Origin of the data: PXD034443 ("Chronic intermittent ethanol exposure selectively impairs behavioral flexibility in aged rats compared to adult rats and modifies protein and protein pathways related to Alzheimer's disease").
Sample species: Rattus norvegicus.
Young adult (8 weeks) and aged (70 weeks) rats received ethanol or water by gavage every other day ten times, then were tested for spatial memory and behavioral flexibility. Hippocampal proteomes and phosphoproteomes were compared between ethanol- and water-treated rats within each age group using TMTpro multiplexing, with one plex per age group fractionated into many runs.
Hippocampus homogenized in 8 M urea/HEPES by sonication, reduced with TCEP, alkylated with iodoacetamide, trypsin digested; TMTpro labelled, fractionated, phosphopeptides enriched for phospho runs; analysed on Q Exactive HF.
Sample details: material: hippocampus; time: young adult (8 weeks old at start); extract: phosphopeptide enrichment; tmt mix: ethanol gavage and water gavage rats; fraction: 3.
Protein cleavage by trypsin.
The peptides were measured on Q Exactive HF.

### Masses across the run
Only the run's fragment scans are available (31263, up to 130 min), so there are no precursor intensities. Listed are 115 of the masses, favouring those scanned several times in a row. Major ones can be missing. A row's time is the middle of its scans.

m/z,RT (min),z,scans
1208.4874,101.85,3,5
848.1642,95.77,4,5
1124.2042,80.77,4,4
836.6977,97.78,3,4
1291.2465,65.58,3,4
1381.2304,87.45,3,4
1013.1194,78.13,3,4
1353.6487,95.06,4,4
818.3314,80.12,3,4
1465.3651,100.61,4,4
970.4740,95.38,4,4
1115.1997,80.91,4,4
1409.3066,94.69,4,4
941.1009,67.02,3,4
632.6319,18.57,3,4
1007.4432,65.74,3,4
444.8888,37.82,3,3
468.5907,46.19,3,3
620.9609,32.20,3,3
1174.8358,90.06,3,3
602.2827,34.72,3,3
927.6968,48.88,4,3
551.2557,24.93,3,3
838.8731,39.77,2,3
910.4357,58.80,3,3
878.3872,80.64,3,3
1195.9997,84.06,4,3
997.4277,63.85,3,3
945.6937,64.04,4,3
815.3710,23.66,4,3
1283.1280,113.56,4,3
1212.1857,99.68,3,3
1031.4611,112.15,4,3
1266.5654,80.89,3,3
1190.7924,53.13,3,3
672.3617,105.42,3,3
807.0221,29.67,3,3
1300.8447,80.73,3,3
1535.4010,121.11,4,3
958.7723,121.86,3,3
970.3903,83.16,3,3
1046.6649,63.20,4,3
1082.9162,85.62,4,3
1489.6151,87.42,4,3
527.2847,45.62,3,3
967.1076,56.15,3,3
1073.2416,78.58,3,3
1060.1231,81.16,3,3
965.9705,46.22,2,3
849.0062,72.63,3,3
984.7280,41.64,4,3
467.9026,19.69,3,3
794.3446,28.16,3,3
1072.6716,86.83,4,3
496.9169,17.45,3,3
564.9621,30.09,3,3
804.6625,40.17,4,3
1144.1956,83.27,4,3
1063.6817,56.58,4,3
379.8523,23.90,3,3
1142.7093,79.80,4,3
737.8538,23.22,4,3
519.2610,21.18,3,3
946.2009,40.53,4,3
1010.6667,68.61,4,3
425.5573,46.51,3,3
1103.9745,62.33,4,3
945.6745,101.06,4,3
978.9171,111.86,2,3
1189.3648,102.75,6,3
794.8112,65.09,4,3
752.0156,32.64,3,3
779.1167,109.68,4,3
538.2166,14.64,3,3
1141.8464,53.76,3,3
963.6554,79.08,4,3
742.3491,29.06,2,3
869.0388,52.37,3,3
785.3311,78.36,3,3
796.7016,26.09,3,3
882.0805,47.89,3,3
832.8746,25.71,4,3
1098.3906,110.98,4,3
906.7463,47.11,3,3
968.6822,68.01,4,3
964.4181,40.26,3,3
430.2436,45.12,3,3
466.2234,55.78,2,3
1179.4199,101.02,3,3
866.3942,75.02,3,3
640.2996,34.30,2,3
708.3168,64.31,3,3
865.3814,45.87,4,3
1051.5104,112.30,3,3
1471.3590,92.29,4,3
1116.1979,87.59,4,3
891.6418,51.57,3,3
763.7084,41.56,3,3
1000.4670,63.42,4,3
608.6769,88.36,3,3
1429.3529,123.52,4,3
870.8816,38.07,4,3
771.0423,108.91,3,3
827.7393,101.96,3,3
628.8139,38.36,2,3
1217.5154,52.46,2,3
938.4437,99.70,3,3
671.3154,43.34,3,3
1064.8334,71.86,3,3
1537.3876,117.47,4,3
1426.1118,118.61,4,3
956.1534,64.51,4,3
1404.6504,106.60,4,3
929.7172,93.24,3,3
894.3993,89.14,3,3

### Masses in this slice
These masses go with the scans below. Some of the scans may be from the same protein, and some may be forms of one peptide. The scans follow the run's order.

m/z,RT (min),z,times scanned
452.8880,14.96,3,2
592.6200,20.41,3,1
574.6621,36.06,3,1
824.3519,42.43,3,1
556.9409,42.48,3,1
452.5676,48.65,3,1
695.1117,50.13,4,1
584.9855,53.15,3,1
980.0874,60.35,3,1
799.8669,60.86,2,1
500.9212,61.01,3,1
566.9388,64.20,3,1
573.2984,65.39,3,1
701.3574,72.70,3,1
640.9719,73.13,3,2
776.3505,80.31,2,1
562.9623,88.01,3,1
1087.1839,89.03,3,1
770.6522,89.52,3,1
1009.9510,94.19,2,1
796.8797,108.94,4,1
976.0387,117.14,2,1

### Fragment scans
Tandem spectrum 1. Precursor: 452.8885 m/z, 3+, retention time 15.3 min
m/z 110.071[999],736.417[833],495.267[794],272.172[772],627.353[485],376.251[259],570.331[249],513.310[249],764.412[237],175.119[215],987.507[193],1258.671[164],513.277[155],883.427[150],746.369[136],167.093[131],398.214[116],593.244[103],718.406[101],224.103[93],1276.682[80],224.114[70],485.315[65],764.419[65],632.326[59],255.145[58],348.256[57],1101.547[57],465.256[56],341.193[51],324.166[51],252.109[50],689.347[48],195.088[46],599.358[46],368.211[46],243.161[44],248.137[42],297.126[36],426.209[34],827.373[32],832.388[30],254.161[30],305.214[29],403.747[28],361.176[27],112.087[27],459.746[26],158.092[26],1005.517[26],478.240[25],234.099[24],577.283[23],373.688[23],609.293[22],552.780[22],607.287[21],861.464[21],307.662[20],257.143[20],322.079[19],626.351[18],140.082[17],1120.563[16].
Best candidate: [TMTpro]-AHGGHPGS[Phospho]PR
How sure: high, 99%
From: Proline-rich transmembrane protein 2 (Prrt2, D3ZFB6)
What each peak is: 110.071 -> imm H | 112.087 -> imm R-NH3 | 158.092 -> y1-NH3 | 167.093 -> int(HG-CO) | 175.119 -> y1 | 195.088 -> int(HG) | 248.137 -> y5-H3PO4^2 | 252.109 -> int(HGG) | 254.161 -> y2-H2O | 255.145 -> y2-NH3 | 272.172 -> y2 | 297.126 -> y5^2 | 305.214 -> whole tag | 322.079 -> int(PGS[Phospho]) | 341.193 -> y3-H3PO4 | 348.256 -> a1 | 373.688 -> y8-H3PO4^2 | 376.251 -> b1 | 398.214 -> y4-H3PO4 | 459.746 -> b7^2 | 485.315 -> a2 | 495.267 -> y5-H3PO4 | 513.310 -> b2 | 570.331 -> b3 | 593.244 -> y5 | 599.358 -> a4 | 627.353 -> b4 | 632.326 -> y6-H3PO4 | 689.347 -> y7-H3PO4 | 736.417 -> a5 | 746.369 -> y8-H3PO4 | 764.412 -> b5 | 861.464 -> b6 | 883.427 -> y9-H3PO4 | 987.507 -> b8-H3PO4

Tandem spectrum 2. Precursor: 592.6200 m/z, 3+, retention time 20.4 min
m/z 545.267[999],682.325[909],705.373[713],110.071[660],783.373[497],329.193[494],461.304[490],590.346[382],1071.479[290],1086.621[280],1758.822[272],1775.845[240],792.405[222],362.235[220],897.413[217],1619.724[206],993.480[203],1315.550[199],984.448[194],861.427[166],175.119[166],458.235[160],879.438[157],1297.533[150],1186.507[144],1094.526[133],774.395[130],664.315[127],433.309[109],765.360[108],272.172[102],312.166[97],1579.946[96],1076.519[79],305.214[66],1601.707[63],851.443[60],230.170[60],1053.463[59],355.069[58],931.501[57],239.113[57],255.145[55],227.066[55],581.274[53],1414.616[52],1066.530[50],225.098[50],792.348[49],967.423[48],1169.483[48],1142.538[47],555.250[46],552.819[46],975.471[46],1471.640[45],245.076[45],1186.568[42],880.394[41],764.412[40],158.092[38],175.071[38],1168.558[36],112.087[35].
Best candidate: [TMTpro]-GVEDSSNTHSEGPR
How sure: high, 99%
From: Proline-rich transmembrane protein 2 (Prrt2, D3ZFB6)
What each peak is: 110.071 -> imm H | 112.087 -> imm R-NH3 | 158.092 -> y1-NH3 | 175.071 -> int(SS) | 175.119 -> y1 | 225.098 -> int(HS) | 227.066 -> int(ED-H2O) | 239.113 -> int(TH) | 245.076 -> int(ED) | 255.145 -> y2-NH3 | 272.172 -> y2 | 305.214 -> whole tag | 312.166 -> y3-NH3 | 329.193 -> y3 | 362.235 -> b1 | 433.309 -> a2 | 458.235 -> y4 | 461.304 -> b2 | 545.267 -> y5 | 590.346 -> b3 | 664.315 -> y6-H2O | 682.325 -> y6 | 705.373 -> b4 | 764.412 -> a5 | 765.360 -> y7-H2O | 774.395 -> b5-H2O | 783.373 -> y7 | 792.405 -> b5 | 851.443 -> a6 | 861.427 -> b6-H2O | 879.438 -> b6 | 880.394 -> y8-NH3 | 897.413 -> y8 | 967.423 -> y9-NH3 | 975.471 -> b7-H2O | 984.448 -> y9 | 993.480 -> b7 | 1053.463 -> y10-H2O | 1066.530 -> a8 | 1071.479 -> y10 | 1076.519 -> b8-H2O | 1094.526 -> b8 | 1169.483 -> y11-NH3 | 1186.507 -> y11 | 1297.533 -> y12-H2O | 1315.550 -> y12 | 1414.616 -> y13 | 1775.845 -> p

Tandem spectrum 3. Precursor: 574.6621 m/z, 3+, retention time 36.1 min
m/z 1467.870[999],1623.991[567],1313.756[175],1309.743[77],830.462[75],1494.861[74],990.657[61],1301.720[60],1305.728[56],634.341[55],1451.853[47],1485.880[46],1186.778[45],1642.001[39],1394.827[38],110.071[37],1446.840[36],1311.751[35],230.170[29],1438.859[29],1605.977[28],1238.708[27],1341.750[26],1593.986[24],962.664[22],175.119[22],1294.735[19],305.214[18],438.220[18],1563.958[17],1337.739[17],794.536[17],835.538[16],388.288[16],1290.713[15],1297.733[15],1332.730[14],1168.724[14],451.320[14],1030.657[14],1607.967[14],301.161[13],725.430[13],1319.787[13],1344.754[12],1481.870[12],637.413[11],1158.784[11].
Best candidate: [TMTpro]-GK[TMTpro]PVPVHGS[Phospho]R
How sure: fairly high, 90%
From: 2',3'-cyclic-nucleotide 3'-phosphodiesterase (Cnp, P13233)
What each peak is: 110.071 -> imm H | 175.119 -> y1 | 301.161 -> y3-H3PO4 | 305.214 -> whole tag | 438.220 -> y4-H3PO4 | 634.341 -> y6-H3PO4 | 794.536 -> b2 | 830.462 -> y8-H3PO4 | 962.664 -> a4 | 990.657 -> b4 | 1158.784 -> a6 | 1186.778 -> b6

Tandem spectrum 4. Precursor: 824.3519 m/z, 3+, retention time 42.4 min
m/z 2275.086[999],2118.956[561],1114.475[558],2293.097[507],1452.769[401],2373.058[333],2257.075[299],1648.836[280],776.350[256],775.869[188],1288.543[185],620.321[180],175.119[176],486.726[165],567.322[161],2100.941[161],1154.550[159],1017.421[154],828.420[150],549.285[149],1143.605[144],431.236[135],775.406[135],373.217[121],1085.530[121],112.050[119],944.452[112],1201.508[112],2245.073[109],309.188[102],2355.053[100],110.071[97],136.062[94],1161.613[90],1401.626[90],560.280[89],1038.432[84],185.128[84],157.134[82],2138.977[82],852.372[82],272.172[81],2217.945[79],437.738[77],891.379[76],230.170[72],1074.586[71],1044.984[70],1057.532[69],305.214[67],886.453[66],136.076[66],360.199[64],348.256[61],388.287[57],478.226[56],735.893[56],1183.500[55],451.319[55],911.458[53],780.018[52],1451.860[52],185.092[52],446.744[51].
Best candidate: [TMTpro]-RSS[Phospho]QELSSPGS[Phospho]DSEEAGGAR
How sure: low, 50%
Alternative assignments: [TMTpro]-RS[Phospho]SQELSSPGS[Phospho]DSEEAGGAR - low, 50%
The doubt is over which residue is modified.
From: C-Jun-amino-terminal kinase-interacting protein 2 (Mapk8ip2, G3V9M2)
What each peak is (top candidate): 175.119 -> y1 | 305.214 -> whole tag | 309.188 -> b3-H3PO4^2 | 360.199 -> y4 | 373.217 -> b4-H3PO4^2 | 431.236 -> y5 | 437.738 -> b5-H3PO4^2 | 486.726 -> b5^2 | 560.280 -> y6 | 776.350 -> y8 | 891.379 -> y9 | 1017.421 -> y11-H3PO4 | 1057.532 -> a6 | 1074.586 -> b7-H3PO4 | 1085.530 -> b6 | 1114.475 -> y12-H3PO4 | 1154.550 -> b7-H2O | 1161.613 -> b8-H3PO4 | 1201.508 -> y13-H3PO4 | 1288.543 -> y14-H3PO4 | 1401.626 -> y15-H3PO4

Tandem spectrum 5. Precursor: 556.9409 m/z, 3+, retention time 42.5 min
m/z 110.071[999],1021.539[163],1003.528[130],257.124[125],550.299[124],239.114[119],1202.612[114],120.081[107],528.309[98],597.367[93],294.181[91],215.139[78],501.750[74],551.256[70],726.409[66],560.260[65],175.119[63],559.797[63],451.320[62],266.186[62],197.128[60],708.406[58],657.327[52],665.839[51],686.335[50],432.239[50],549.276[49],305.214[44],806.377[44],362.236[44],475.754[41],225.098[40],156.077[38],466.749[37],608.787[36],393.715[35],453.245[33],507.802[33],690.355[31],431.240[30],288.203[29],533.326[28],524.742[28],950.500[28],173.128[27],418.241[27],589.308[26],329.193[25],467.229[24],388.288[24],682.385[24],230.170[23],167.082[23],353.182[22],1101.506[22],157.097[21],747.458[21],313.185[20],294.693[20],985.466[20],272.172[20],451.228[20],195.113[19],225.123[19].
Best candidate: [TMTpro]-GPS[Phospho]PTHSAPPVHT
How sure: high, 98%
From: phosphatidylinositol-3,5-bisphosphate 3-phosphatase (Mtmr1, A0A8I5Y1D5)
What each peak is: 110.071 -> imm H | 195.113 -> int(PP) | 197.128 -> int(PV) | 225.098 -> int(HS) | 239.114 -> y2-H2O | 257.124 -> y2 | 294.181 -> int(PPV) | 305.214 -> whole tag | 353.182 -> int(SAPP) | 362.236 -> b1 | 431.240 -> int(PPVH) | 432.239 -> b6-H3PO4^2 | 453.245 -> y4 | 475.754 -> b7-H3PO4^2 | 524.742 -> b7^2 | 528.309 -> b3-H3PO4 | 550.299 -> y5 | 559.797 -> b9-H3PO4^2 | 560.260 -> b8^2 | 608.787 -> b9^2 | 690.355 -> y7-H2O | 726.409 -> b5-H3PO4 | 806.377 -> b5-H2O | 950.500 -> b7-H3PO4 | 1021.539 -> b8-H3PO4 | 1101.506 -> b8-H2O

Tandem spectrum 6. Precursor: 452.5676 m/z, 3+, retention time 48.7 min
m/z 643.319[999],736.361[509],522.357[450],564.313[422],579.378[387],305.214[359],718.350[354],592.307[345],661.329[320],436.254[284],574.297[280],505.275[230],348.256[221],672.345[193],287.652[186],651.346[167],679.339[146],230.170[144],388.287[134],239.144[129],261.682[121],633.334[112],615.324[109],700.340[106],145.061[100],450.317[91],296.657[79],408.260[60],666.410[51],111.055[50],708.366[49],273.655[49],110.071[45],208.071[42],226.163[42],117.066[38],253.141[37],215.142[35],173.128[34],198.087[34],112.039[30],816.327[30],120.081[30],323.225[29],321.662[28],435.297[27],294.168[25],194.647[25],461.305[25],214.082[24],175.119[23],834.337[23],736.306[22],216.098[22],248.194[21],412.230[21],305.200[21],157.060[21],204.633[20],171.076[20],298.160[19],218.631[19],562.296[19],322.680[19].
Best candidate: [TMTpro]-MS[Phospho]SSGAK[TMTpro]
How sure: fairly high, 95%
From: 2',3'-cyclic-nucleotide 3'-phosphodiesterase (Cnp, P13233)
What each peak is: 198.087 -> int(SGA-H2O) | 216.098 -> int(SGA) | 226.163 -> y1^2 | 261.682 -> y2^2 | 305.214 -> whole tag | 408.260 -> a1 | 436.254 -> b1 | 505.275 -> b2-H3PO4 | 522.357 -> y2 | 579.378 -> y3 | 592.307 -> b3-H3PO4 | 666.410 -> y4 | 679.339 -> b4-H3PO4 | 736.361 -> b5-H3PO4 | 816.327 -> b5-H2O | 834.337 -> b5

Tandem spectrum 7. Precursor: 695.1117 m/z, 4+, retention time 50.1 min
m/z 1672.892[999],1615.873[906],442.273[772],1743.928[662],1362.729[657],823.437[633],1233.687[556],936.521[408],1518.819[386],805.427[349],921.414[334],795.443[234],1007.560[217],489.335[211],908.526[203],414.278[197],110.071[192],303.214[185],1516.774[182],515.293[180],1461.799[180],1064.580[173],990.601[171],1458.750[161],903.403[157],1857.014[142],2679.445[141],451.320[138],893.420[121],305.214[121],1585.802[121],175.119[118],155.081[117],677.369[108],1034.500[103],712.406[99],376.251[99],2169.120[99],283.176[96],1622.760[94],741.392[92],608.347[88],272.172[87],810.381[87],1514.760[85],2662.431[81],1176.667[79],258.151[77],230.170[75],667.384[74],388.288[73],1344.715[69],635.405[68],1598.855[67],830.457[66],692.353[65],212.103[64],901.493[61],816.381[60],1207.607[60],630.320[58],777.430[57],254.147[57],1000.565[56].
Best candidate: [TMTpro]-HPS[Phospho]SQLAGPGVEGGEGTQK[TMTpro]PR
How sure: fairly high, 90%
Alternative assignments: [TMTpro]-HPSS[Phospho]QLAGPGVEGGEGTQK[TMTpro]PR - very low, 5%
The doubt is over which residue is modified.
From: Proline-rich transmembrane protein 2 (Prrt2, D3ZFB6)
What each peak is (top candidate): 110.071 -> imm H | 155.081 -> int(GP) | 175.119 -> y1 | 212.103 -> int(GPG) | 254.147 -> int(PGV) | 272.172 -> y2 | 305.214 -> whole tag | 414.278 -> a1 | 442.273 -> b1 | 608.347 -> b3-H3PO4 | 823.437 -> b5-H3PO4 | 893.420 -> a5 | 903.403 -> b5-H2O | 921.414 -> b5 | 936.521 -> b6-H3PO4 | 990.601 -> y6 | 1007.560 -> b7-H3PO4 | 1034.500 -> b6 | 1064.580 -> b8-H3PO4 | 1176.667 -> y8 | 1233.687 -> y9 | 1344.715 -> y10-H2O | 1362.729 -> y10 | 1461.799 -> y11 | 1518.819 -> y12 | 1598.855 -> y13-NH3 | 1615.873 -> y13 | 1672.892 -> y14 | 1743.928 -> y15 | 1857.014 -> y16

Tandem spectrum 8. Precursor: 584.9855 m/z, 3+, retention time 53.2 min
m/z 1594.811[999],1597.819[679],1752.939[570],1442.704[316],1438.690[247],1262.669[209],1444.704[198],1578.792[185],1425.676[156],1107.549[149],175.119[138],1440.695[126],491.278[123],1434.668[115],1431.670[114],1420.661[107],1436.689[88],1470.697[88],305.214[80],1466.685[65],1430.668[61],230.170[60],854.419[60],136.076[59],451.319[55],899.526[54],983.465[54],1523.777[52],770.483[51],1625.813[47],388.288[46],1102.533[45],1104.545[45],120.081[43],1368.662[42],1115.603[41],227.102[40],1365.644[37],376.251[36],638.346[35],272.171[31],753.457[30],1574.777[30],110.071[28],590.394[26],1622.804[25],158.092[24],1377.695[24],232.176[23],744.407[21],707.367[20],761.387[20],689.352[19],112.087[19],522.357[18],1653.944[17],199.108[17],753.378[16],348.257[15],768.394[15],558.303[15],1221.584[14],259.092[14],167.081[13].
Best candidate: [TMTpro]-ADFSEEYK[TMTpro]R
How sure: high, 99%
From: 2',3'-cyclic-nucleotide 3'-phosphodiesterase (Cnp, P13233)
What each peak is: 112.087 -> imm R-NH3 | 120.081 -> imm F | 136.076 -> imm Y | 158.092 -> y1-NH3 | 175.119 -> y1 | 305.214 -> whole tag | 348.257 -> a1 | 376.251 -> b1 | 491.278 -> b2 | 558.303 -> y6^2 | 590.394 -> y2-NH3 | 638.346 -> b3 | 689.352 -> y8^2 | 707.367 -> b4-H2O | 753.457 -> y3-NH3 | 770.483 -> y3 | 854.419 -> b5 | 899.526 -> y4 | 983.465 -> b6 | 1115.603 -> y6 | 1262.669 -> y7 | 1377.695 -> y8 | 1752.939 -> p

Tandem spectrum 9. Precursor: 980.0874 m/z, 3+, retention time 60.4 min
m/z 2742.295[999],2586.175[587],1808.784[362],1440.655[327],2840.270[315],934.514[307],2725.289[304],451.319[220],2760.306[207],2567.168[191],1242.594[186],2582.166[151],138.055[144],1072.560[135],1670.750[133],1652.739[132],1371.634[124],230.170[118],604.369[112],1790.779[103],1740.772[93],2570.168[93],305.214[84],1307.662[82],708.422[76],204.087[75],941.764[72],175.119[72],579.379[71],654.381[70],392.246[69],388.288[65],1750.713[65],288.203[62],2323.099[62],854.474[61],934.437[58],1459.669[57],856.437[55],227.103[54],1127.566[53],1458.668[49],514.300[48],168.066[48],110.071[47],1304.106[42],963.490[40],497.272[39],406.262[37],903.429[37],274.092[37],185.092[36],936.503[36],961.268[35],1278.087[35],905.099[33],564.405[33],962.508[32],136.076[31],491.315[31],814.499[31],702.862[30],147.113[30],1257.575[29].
Best candidate: [TMTpro]-SVYSDRDDESPDS[Phospho]S[Phospho]PEEQK[TMTpro]
How sure: low, 50%
Alternative assignments: [TMTpro]-SVYSDRDDES[Phospho]PDSS[Phospho]PEEQK[TMTpro] - low, 40%; [TMTpro]-SVYSDRDDES[Phospho]PDS[Phospho]SPEEQK[TMTpro] - very low, 5%
The doubt is over which residue is modified.
From: Ankyrin 2 (Ank2, F1M9N9)
What each peak is (top candidate): 136.076 -> imm Y | 305.214 -> whole tag | 392.246 -> b1 | 451.319 -> y1 | 491.315 -> b2 | 579.379 -> y2 | 654.381 -> b3 | 708.422 -> y3 | 856.437 -> b5 | 934.514 -> y5 | 1127.566 -> b7 | 1242.594 -> b8 | 1371.634 -> b9 | 1440.655 -> b10-H2O | 1458.668 -> b10 | 1459.669 -> b10 isotope | 1652.739 -> b12-H2O | 1670.750 -> b12

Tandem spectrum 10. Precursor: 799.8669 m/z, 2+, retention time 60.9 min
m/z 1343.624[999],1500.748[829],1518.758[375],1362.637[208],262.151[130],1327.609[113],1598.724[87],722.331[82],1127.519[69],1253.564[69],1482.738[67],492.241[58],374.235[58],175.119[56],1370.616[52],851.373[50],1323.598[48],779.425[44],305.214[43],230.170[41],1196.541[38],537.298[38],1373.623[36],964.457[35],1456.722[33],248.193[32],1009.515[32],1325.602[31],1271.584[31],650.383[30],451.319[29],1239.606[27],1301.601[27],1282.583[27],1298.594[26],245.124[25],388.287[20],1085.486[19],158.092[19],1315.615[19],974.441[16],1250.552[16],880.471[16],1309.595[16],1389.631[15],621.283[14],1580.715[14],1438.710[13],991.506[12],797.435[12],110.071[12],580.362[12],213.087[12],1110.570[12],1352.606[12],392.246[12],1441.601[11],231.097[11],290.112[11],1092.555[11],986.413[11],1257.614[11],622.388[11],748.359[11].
Best candidate: [TMTpro]-S[Phospho]YIETETESR
How sure: high, 99%
From: Ankyrin 2 (Ank2, F1M9N9)
What each peak is: 158.092 -> y1-NH3 | 175.119 -> y1 | 245.124 -> y2-NH3 | 262.151 -> y2 | 305.214 -> whole tag | 492.241 -> y4 | 537.298 -> b2-H3PO4 | 621.283 -> y5 | 650.383 -> b3-H3PO4 | 722.331 -> y6 | 748.359 -> b3 | 779.425 -> b4-H3PO4 | 851.373 -> y7 | 880.471 -> b5-H3PO4 | 964.457 -> y8 | 1009.515 -> b6-H3PO4 | 1110.570 -> b7-H3PO4 | 1127.519 -> y9 | 1239.606 -> b8-H3PO4 | 1598.724 -> p

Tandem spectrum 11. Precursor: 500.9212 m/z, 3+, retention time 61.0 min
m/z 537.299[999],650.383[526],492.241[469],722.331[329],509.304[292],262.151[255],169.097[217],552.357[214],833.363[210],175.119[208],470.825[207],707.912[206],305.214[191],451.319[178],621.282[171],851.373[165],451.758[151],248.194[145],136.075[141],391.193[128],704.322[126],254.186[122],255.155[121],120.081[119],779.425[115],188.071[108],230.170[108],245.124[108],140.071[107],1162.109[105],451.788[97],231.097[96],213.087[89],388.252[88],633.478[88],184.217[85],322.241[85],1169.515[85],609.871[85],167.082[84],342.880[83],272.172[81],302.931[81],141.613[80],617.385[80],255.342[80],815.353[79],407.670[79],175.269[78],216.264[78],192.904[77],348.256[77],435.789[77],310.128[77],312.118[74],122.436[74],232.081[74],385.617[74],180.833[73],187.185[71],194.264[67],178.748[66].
Against scan 10, the neutral mass is about 97.98 Da lighter. Shared peaks include scan 10's y1, y2, y4, y5, y6 and y7. Shifted by that mass: scan 10's b3 to 650.383.
Best candidate: [TMTpro]-S[Dehydrated]YIETETESR
How sure: fairly high, 90%
From: Ankyrin 2 (Ank2, F1M9N9)
What each peak is: 136.075 -> imm Y | 175.119 -> y1 | 213.087 -> int(ET-H2O) | 231.097 -> int(ET) | 245.124 -> y2-NH3 | 262.151 -> y2 | 305.214 -> whole tag | 391.193 -> y3 | 492.241 -> y4 | 509.304 -> a2 | 537.299 -> b2 | 621.282 -> y5 | 650.383 -> b3 | 704.322 -> y6-H2O | 722.331 -> y6 | 779.425 -> b4 | 833.363 -> y7-H2O | 851.373 -> y7

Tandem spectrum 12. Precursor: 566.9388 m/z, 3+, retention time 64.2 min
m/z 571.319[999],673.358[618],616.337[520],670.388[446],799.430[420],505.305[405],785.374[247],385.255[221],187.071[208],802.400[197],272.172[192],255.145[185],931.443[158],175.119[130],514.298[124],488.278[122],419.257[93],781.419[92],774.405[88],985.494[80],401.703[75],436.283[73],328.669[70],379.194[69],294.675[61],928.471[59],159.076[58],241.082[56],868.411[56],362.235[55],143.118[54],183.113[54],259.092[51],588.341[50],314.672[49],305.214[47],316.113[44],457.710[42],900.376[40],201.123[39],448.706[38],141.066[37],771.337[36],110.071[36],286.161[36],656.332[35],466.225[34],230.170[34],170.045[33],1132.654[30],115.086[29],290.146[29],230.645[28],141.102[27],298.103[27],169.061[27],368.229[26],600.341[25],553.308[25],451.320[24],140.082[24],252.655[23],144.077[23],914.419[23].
Best candidate: [TMTpro]-GGS[Phospho]QGEEVGELPR
How sure: high, 99%
From: 2',3'-cyclic-nucleotide 3'-phosphodiesterase (Cnp, P13233)
What each peak is: 159.076 -> int(GE-CO) | 169.061 -> int(GE-H2O) | 175.119 -> y1 | 187.071 -> int(GE) | 241.082 -> int(EE-H2O) | 255.145 -> y2-NH3 | 259.092 -> int(EE) | 272.172 -> y2 | 286.161 -> y5^2 | 298.103 -> int(GEE-H2O) | 305.214 -> whole tag | 316.113 -> int(GEE) | 362.235 -> b1 | 368.229 -> y3-NH3 | 385.255 -> y3 | 419.257 -> b2 | 488.278 -> b3-H3PO4 | 514.298 -> y4 | 553.308 -> y5-H2O | 571.319 -> y5 | 616.337 -> b4-H3PO4 | 670.388 -> y6 | 673.358 -> b5-H3PO4 | 771.337 -> b5 | 781.419 -> y7-H2O | 799.430 -> y7 | 802.400 -> b6-H3PO4 | 900.376 -> b6 | 928.471 -> y8 | 931.443 -> b7-H3PO4 | 985.494 -> y9

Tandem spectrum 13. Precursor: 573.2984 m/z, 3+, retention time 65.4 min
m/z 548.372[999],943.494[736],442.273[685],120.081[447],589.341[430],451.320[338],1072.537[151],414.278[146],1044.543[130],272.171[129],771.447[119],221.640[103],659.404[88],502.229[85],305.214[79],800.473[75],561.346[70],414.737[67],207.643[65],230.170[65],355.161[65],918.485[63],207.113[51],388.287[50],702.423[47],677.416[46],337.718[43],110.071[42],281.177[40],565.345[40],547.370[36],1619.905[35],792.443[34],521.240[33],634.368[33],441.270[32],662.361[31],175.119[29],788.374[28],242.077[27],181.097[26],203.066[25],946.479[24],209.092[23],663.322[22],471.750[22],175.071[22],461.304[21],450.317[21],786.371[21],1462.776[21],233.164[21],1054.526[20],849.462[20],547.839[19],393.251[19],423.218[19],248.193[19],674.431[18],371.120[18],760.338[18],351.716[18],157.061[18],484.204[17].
Best candidate: [TMTpro]-HFIS[Phospho]GDEPK[TMTpro]
How sure: high, 99%
From: 2',3'-cyclic-nucleotide 3'-phosphodiesterase (Cnp, P13233)
What each peak is: 110.071 -> imm H | 120.081 -> imm F | 221.640 -> b1^2 | 305.214 -> whole tag | 351.716 -> b3^2 | 414.278 -> a1 | 414.737 -> b5-H3PO4^2 | 442.273 -> b1 | 451.320 -> y1 | 521.240 -> b6^2 | 548.372 -> y2 | 561.346 -> a2 | 589.341 -> b2 | 659.404 -> y3-H2O | 674.431 -> a3 | 677.416 -> y3 | 702.423 -> b3 | 771.447 -> b4-H3PO4 | 792.443 -> y4 | 849.462 -> y5 | 918.485 -> y6-H3PO4 | 943.494 -> b6-H3PO4 | 1072.537 -> b7-H3PO4

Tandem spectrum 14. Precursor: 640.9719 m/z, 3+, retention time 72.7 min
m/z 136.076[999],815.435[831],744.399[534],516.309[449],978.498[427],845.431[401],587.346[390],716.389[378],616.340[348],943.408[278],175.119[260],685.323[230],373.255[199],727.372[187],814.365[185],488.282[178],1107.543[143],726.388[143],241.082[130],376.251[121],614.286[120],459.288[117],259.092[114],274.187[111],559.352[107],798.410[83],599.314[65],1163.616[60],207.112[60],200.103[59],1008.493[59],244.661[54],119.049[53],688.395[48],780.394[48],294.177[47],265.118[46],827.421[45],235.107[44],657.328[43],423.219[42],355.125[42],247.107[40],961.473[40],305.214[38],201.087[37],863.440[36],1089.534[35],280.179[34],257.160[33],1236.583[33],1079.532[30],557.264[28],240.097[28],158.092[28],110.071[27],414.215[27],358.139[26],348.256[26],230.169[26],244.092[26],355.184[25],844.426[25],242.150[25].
Best candidate: [TMTpro]-AT[Phospho]GAEEYAQQDVVR
How sure: high, 99%
From: 2',3'-cyclic-nucleotide 3'-phosphodiesterase (Cnp, P13233)
What each peak is: 136.076 -> imm Y | 158.092 -> y1-NH3 | 175.119 -> y1 | 200.103 -> int(AQ) | 201.087 -> int(AE) | 207.112 -> int(YA-CO) | 235.107 -> int(YA) | 241.082 -> int(EE-H2O) | 244.092 -> int(QD) | 257.160 -> y2-NH3 | 259.092 -> int(EE) | 274.187 -> y2 | 305.214 -> whole tag | 348.256 -> a1 | 373.255 -> y3 | 376.251 -> b1 | 459.288 -> b2-H3PO4 | 488.282 -> y4 | 516.309 -> b3-H3PO4 | 557.264 -> b2 | 587.346 -> b4-H3PO4 | 599.314 -> y5-NH3 | 614.286 -> b3 | 616.340 -> y5 | 657.328 -> a4 | 685.323 -> b4 | 716.389 -> b5-H3PO4 | 726.388 -> y6-H2O | 727.372 -> y6-NH3 | 744.399 -> y6 | 798.410 -> y7-NH3 | 814.365 -> b5 | 815.435 -> y7 | 845.431 -> b6-H3PO4 | 943.408 -> b6 | 961.473 -> y8-NH3 | 978.498 -> y8 | 1008.493 -> b7-H3PO4 | 1079.532 -> b8-H3PO4 | 1089.534 -> y9-H2O | 1107.543 -> y9 | 1236.583 -> y10

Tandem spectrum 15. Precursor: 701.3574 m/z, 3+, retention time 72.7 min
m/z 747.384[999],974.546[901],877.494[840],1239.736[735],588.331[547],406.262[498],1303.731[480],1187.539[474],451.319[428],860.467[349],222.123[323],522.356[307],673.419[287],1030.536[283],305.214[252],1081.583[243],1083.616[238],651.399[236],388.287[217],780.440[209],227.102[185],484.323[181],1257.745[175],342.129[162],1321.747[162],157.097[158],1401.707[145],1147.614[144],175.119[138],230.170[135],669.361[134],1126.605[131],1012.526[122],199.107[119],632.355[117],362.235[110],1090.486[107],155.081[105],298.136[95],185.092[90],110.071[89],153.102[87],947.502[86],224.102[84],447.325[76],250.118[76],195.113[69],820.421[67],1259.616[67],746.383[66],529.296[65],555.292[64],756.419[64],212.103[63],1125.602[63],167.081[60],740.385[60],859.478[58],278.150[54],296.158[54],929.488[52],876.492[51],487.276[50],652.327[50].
Best candidate: [TMTpro]-TPEDIST[Phospho]PPEEAK[TMTpro]
How sure: high, 98%
From: Ankyrin 2 (Ank2, F1M9N9)
What each peak is: 195.113 -> int(PP) | 199.107 -> int(PE-CO) | 227.102 -> int(PE) | 305.214 -> whole tag | 342.129 -> int(PED) | 406.262 -> b1 | 451.319 -> y1 | 522.356 -> y2 | 529.296 -> y7-H3PO4^2 | 632.355 -> b3 | 651.399 -> y3 | 747.384 -> b4 | 780.440 -> y4 | 859.478 -> y5-H2O | 860.467 -> b5 | 877.494 -> y5 | 929.488 -> b6-H2O | 947.502 -> b6 | 974.546 -> y6 | 1030.536 -> b7-H3PO4

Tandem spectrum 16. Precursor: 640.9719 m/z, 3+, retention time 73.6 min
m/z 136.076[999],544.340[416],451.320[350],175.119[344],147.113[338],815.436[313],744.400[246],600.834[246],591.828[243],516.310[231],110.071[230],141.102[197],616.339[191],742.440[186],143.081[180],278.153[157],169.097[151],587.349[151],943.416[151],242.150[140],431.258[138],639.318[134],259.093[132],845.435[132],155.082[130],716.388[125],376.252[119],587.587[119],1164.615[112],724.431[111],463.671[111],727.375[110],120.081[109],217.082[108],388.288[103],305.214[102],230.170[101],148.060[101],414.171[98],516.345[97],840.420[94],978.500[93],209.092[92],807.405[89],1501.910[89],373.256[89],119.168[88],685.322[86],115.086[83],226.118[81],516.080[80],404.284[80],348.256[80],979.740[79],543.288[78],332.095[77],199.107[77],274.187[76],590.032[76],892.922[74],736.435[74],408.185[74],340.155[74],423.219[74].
The same precursor as scan 14. The peaks in common include scan 14's b6, y1, y2, y3, y5, y6, y7 and y8.
Best candidate: [TMTpro]-AT[Phospho]GAEEYAQQDVVR
How sure: high, 99%
From: 2',3'-cyclic-nucleotide 3'-phosphodiesterase (Cnp, P13233)
What each peak is: 136.076 -> imm Y | 175.119 -> y1 | 274.187 -> y2 | 305.214 -> whole tag | 348.256 -> a1 | 373.256 -> y3 | 376.252 -> b1 | 516.310 -> b3-H3PO4 | 587.349 -> b4-H3PO4 | 616.339 -> y5 | 685.322 -> b4 | 716.388 -> b5-H3PO4 | 727.375 -> y6-NH3 | 744.400 -> y6 | 815.436 -> y7 | 845.435 -> b6-H3PO4 | 943.416 -> b6 | 978.500 -> y8

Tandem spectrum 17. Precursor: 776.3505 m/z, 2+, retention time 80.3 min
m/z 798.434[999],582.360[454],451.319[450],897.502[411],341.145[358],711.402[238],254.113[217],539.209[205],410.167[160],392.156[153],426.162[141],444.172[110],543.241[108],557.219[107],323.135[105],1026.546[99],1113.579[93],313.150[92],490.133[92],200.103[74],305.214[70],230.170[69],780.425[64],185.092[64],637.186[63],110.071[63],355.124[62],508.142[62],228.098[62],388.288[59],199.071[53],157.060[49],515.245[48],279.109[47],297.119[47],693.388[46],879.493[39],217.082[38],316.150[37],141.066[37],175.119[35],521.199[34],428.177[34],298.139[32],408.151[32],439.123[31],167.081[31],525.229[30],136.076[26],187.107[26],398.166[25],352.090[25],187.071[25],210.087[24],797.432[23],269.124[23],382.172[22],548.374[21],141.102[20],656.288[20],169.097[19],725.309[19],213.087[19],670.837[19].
Best candidate: [Acetyl]-AAS[Phospho]SSEVSEMK[TMTpro]
How sure: high, 98%
From: Proline-rich transmembrane protein 2 (Prrt2, D3ZFB6)
What each peak is: 167.081 -> b2-H2O | 169.097 -> int(VS-H2O) | 185.092 -> b2 | 187.107 -> int(VS) | 199.071 -> int(SE-H2O) | 217.082 -> int(SE) | 254.113 -> b3-H3PO4 | 298.139 -> int(SEV-H2O) | 305.214 -> whole tag | 316.150 -> int(SEV) | 341.145 -> b4-H3PO4 | 352.090 -> b3 | 428.177 -> b5-H3PO4 | 439.123 -> b4 | 451.319 -> y1 | 508.142 -> b5-H2O | 557.219 -> b6-H3PO4 | 582.360 -> y2 | 637.186 -> b6-H2O | 656.288 -> b7-H3PO4 | 670.837 -> y10-H3PO4^2 | 693.388 -> y3-H2O | 711.402 -> y3 | 780.425 -> y4-H2O | 798.434 -> y4 | 879.493 -> y5-H2O | 897.502 -> y5 | 1026.546 -> y6 | 1113.579 -> y7

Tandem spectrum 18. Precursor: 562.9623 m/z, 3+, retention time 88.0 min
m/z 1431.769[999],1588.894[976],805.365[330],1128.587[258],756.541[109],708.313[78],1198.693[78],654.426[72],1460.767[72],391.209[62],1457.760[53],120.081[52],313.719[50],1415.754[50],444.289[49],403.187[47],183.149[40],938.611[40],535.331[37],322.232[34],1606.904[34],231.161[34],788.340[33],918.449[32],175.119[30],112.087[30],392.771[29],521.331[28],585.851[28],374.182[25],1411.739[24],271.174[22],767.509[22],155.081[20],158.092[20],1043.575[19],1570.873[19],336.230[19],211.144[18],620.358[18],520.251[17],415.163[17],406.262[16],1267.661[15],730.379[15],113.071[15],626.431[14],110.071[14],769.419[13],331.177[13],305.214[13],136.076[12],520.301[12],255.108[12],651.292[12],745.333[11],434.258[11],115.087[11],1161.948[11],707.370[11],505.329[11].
Best candidate: [TMTpro]-RPIIPGMEFS[Phospho]R
How sure: high, 99%
From: Sphingosine 1-phosphate receptor 1 (S1pr1, P48303)
What each peak is: 112.087 -> imm R-NH3 | 120.081 -> imm F | 158.092 -> y1-NH3 | 175.119 -> y1 | 231.161 -> b1^2 | 271.174 -> b2-NH3^2 | 305.214 -> whole tag | 336.230 -> b3^2 | 391.209 -> y3-H3PO4 | 392.771 -> b4^2 | 403.187 -> y7-H3PO4^2 | 415.163 -> int(PGME) | 520.251 -> y4-H3PO4 | 535.331 -> b7^2 | 651.292 -> y5-H3PO4 | 654.426 -> b3-NH3 | 708.313 -> y6-H3PO4 | 767.509 -> b4-NH3 | 805.365 -> y7-H3PO4 | 918.449 -> y8-H3PO4 | 938.611 -> b6 | 1128.587 -> y10-H3PO4 | 1198.693 -> b8

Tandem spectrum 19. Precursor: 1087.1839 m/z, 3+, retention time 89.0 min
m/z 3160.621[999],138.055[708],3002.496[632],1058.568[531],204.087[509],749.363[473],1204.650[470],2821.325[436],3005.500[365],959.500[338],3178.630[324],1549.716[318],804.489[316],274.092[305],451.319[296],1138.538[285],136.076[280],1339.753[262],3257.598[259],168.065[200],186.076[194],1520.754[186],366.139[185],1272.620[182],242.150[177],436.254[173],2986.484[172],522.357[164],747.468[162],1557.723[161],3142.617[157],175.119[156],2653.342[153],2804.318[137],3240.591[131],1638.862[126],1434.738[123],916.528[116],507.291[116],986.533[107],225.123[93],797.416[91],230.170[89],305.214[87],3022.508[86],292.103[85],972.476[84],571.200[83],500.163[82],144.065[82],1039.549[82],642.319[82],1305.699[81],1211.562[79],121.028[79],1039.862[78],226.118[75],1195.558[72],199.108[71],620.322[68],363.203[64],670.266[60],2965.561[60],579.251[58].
Best candidate: [TMTpro]-GEEEPLVGS[Phospho]EDEAVETPTSDGPQAK[TMTpro]
How sure: high, 99%
From: Leukosialin (Spn, P13838)
What each peak is: 305.214 -> whole tag | 451.319 -> y1 | 522.357 -> y2 | 620.322 -> b3 | 747.468 -> y4 | 749.363 -> b4 | 804.489 -> y5 | 959.500 -> b6 | 1058.568 -> b7 | 1204.650 -> y9 | 1305.699 -> y10 | 1434.738 -> y11 | 1557.723 -> b12-H3PO4

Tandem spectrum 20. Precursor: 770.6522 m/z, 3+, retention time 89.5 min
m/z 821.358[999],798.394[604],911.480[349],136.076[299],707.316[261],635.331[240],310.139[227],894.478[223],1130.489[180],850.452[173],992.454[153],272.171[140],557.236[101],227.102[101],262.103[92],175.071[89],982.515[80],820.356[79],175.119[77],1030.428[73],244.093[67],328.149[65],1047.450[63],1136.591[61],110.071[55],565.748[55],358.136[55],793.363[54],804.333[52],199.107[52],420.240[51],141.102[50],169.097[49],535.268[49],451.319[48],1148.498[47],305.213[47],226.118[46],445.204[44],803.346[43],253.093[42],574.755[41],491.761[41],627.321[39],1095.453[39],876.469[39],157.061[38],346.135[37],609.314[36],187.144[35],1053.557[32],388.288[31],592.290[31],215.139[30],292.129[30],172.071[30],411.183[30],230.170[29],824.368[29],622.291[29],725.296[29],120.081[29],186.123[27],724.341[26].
Best candidate: [TMTpro]-DDGDNPETIMSSGNVNSS[Phospho]S
How sure: very low, 35%
Alternative assignments: [TMTpro]-DDGDNPETIMSSGNVNS[Phospho]SS - very low, 25%; [TMTpro]-DDGDNPETIMSSGNVNSSS[Phospho] - very low, 15%; [TMTpro]-DDGDNPETIMSS[Phospho]GNVNSSS - very low, 10%
The doubt is over which residue is modified.
From: Sphingosine 1-phosphate receptor 1 (S1pr1, P48303)
What each peak is (top candidate): 175.071 -> y2-H3PO4 | 262.103 -> y3-H3PO4 | 305.213 -> whole tag | 310.139 -> int(PET-H2O) | 328.149 -> int(PET) | 346.135 -> int(SSGN) | 420.240 -> b1 | 535.268 -> b2 | 592.290 -> b3 | 707.316 -> b4 | 793.363 -> a5 | 803.346 -> b5-H2O | 804.333 -> b5-NH3 | 821.358 -> b5 | 1030.428 -> b7-NH3 | 1047.450 -> b7 | 1130.489 -> b8-H2O | 1148.498 -> b8

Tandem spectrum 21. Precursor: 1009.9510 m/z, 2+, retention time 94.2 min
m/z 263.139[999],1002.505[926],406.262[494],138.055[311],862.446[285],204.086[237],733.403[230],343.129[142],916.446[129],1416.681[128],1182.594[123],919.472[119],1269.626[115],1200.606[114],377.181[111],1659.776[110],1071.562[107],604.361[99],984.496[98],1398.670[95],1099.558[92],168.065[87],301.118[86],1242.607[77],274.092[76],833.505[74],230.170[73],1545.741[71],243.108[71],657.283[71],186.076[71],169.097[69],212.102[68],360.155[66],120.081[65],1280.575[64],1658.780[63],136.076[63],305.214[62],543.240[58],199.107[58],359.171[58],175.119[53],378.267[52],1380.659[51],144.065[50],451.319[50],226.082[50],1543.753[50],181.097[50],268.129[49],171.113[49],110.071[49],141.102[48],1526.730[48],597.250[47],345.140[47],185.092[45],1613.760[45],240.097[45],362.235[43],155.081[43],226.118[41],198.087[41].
Best candidate: [TMTpro]-TPTEEGT[Phospho]PTSEQNPF
How sure: high, 98%
From: Ankyrin 2 (Ank2, F1M9N9)
What each peak is: 120.081 -> imm F | 171.113 -> int(PT-CO) | 181.097 -> int(PT-H2O) | 199.107 -> int(PT) | 212.102 -> int(NP) | 243.108 -> int(QN) | 263.139 -> y2 | 305.214 -> whole tag | 345.140 -> int(SEQ) | 359.171 -> y3-H2O | 360.155 -> y3-NH3 | 377.181 -> y3 | 378.267 -> a1 | 406.262 -> b1 | 543.240 -> int(PTSEQ) | 604.361 -> b3 | 657.283 -> int(PTSEQN) | 733.403 -> b4 | 862.446 -> b5 | 919.472 -> b6 | 1002.505 -> b7-H3PO4 | 1099.558 -> b8-H3PO4 | 1200.606 -> b9-H3PO4 | 1280.575 -> b9-H2O | 1416.681 -> b11-H3PO4 | 1658.780 -> b13-H3PO4 | 1659.776 -> b13-H3PO4 isotope

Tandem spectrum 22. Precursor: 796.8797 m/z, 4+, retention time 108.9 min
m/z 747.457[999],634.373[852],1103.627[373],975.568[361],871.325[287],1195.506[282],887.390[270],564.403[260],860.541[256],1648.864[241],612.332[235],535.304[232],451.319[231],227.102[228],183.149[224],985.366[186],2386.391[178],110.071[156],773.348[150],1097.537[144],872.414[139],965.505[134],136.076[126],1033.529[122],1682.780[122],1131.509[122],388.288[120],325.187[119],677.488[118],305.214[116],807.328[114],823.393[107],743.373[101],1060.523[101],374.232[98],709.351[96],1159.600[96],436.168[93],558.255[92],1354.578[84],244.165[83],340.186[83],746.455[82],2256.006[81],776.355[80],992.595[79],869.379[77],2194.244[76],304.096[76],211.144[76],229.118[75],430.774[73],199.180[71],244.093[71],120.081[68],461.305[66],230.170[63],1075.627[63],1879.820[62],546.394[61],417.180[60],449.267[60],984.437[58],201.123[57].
Best candidate: [TMTpro]-LLSELDQQSTEM[Oxidation]PRTGN[Deamidated]GPVSAC[Carbamidomethyl]GRC[Carbamidomethyl]
How sure: low, 55%
Alternative assignments: something unlisted - low, 45%
From: Double-stranded RNA-binding protein Staufen homolog 1 (Stau1, Q66HP4), if the peptide is right
What each peak is: 305.214 -> whole tag | 747.457 -> b4 | 860.541 -> b5 | 975.568 -> b6 | 1075.627 -> a7 | 1103.627 -> b7

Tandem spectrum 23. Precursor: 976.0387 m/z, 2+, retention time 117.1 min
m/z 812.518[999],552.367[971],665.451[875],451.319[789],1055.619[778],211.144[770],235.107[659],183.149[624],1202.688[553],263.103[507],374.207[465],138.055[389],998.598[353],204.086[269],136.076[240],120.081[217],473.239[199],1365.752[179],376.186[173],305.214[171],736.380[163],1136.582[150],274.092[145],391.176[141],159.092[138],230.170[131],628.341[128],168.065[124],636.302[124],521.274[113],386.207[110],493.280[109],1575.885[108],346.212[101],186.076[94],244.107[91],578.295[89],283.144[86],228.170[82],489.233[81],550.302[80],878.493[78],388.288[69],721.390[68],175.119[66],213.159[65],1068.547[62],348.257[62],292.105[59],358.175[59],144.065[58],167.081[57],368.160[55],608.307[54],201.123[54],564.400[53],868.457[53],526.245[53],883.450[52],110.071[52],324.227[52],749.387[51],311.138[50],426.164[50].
Best candidate: DFLPLYFGWFLTK[TMTpro]
How sure: high, 99%
From: 2',3'-cyclic-nucleotide 3'-phosphodiesterase (Cnp, P13233)
What each peak is: 120.081 -> imm F | 136.076 -> imm Y | 159.092 -> imm W | 183.149 -> int(LP-CO) | 211.144 -> int(LP) | 235.107 -> a2 | 244.107 -> int(GW) | 263.103 -> b2 | 283.144 -> int(YF-CO) | 305.214 -> whole tag | 311.138 -> int(YF) | 324.227 -> int(LPL) | 358.175 -> b3-H2O | 368.160 -> int(YFG) | 374.207 -> int(PLY) | 376.186 -> b3 | 391.176 -> int(FGW) | 451.319 -> y1 | 473.239 -> b4 | 521.274 -> int(PLYF) | 552.367 -> y2 | 578.295 -> int(PLYFG) | 665.451 -> y3 | 721.390 -> a6 | 749.387 -> b6 | 812.518 -> y4 | 998.598 -> y5 | 1055.619 -> y6 | 1202.688 -> y7 | 1365.752 -> y8 | 1575.885 -> y10

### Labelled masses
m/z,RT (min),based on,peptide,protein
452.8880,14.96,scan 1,[TMTpro]-AHGGHPGS[Phospho]PR,Prrt2
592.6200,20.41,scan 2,[TMTpro]-GVEDSSNTHSEGPR,Prrt2
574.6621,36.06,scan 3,[TMTpro]-GK[TMTpro]PVPVHGS[Phospho]R,Cnp
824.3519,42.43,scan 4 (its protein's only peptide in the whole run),[TMTpro]-RSS[Phospho]QELSSPGS[Phospho]DSEEAGGAR (site uncertain),Mapk8ip2 (rests on one peptide)
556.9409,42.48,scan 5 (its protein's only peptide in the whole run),[TMTpro]-GPS[Phospho]PTHSAPPVHT,Mtmr1 (rests on one peptide)
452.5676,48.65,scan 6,[TMTpro]-MS[Phospho]SSGAK[TMTpro],Cnp
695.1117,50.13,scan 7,[TMTpro]-HPS[Phospho]SQLAGPGVEGGEGTQK[TMTpro]PR (site uncertain),Prrt2
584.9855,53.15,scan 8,[TMTpro]-ADFSEEYK[TMTpro]R,Cnp
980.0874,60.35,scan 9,[TMTpro]-SVYSDRDDESPDS[Phospho]S[Phospho]PEEQK[TMTpro] (site uncertain),Ank2
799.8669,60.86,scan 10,[TMTpro]-S[Phospho]YIETETESR,Ank2
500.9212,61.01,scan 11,[TMTpro]-S[Dehydrated]YIETETESR,Ank2
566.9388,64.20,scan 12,[TMTpro]-GGS[Phospho]QGEEVGELPR,Cnp
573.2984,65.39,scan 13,[TMTpro]-HFIS[Phospho]GDEPK[TMTpro],Cnp
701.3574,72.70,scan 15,[TMTpro]-TPEDIST[Phospho]PPEEAK[TMTpro],Ank2
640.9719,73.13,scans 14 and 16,[TMTpro]-AT[Phospho]GAEEYAQQDVVR,Cnp
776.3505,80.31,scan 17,[Acetyl]-AAS[Phospho]SSEVSEMK[TMTpro],Prrt2
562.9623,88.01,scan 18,[TMTpro]-RPIIPGMEFS[Phospho]R,S1pr1
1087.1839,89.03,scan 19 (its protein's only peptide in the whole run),[TMTpro]-GEEEPLVGS[Phospho]EDEAVETPTSDGPQAK[TMTpro],Spn (rests on one peptide)
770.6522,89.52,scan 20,[TMTpro]-DDGDNPETIMSSGNVNSS[Phospho]S (site uncertain),S1pr1
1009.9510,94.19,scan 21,[TMTpro]-TPTEEGT[Phospho]PTSEQNPF,Ank2
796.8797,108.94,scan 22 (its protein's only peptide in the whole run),[TMTpro]-LLSELDQQSTEM[Oxidation]PRTGN[Deamidated]GPVSAC[Carbamidomethyl]GRC[Carbamidomethyl] (uncertain),"Stau1, if the peptide is right (rests on one peptide)"
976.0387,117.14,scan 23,DFLPLYFGWFLTK[TMTpro],Cnp

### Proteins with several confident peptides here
- Scans 1, 2, 7 and 17: 4 peptides of Proline-rich transmembrane protein 2 (Prrt2, D3ZFB6). These scans cover residues 2-26, 235-244 and 250-270 of its 344 residues.
- Scans 3, 6, 8, 12, 13, 14, 16 and 23: 7 peptides of 2',3'-cyclic-nucleotide 3'-phosphodiesterase (Cnp, P13233). These scans cover residues 21-27, 94-102, 183-195, 224-232, 261-274, 356-368 and 400-409 of its 420 residues.
- Scans 9, 10, 11, 15 and 21: 4 peptides of Ankyrin 2 (Ank2, F1M9N9). These scans cover residues 3074-3088, 3247-3265, 3392-3401 and 3769-3781 of its 3928 residues.
- Scans 18 and 20: 2 peptides of Sphingosine 1-phosphate receptor 1 (S1pr1, P48303). These scans cover residues 343-353 and 365-383 of its 383 residues.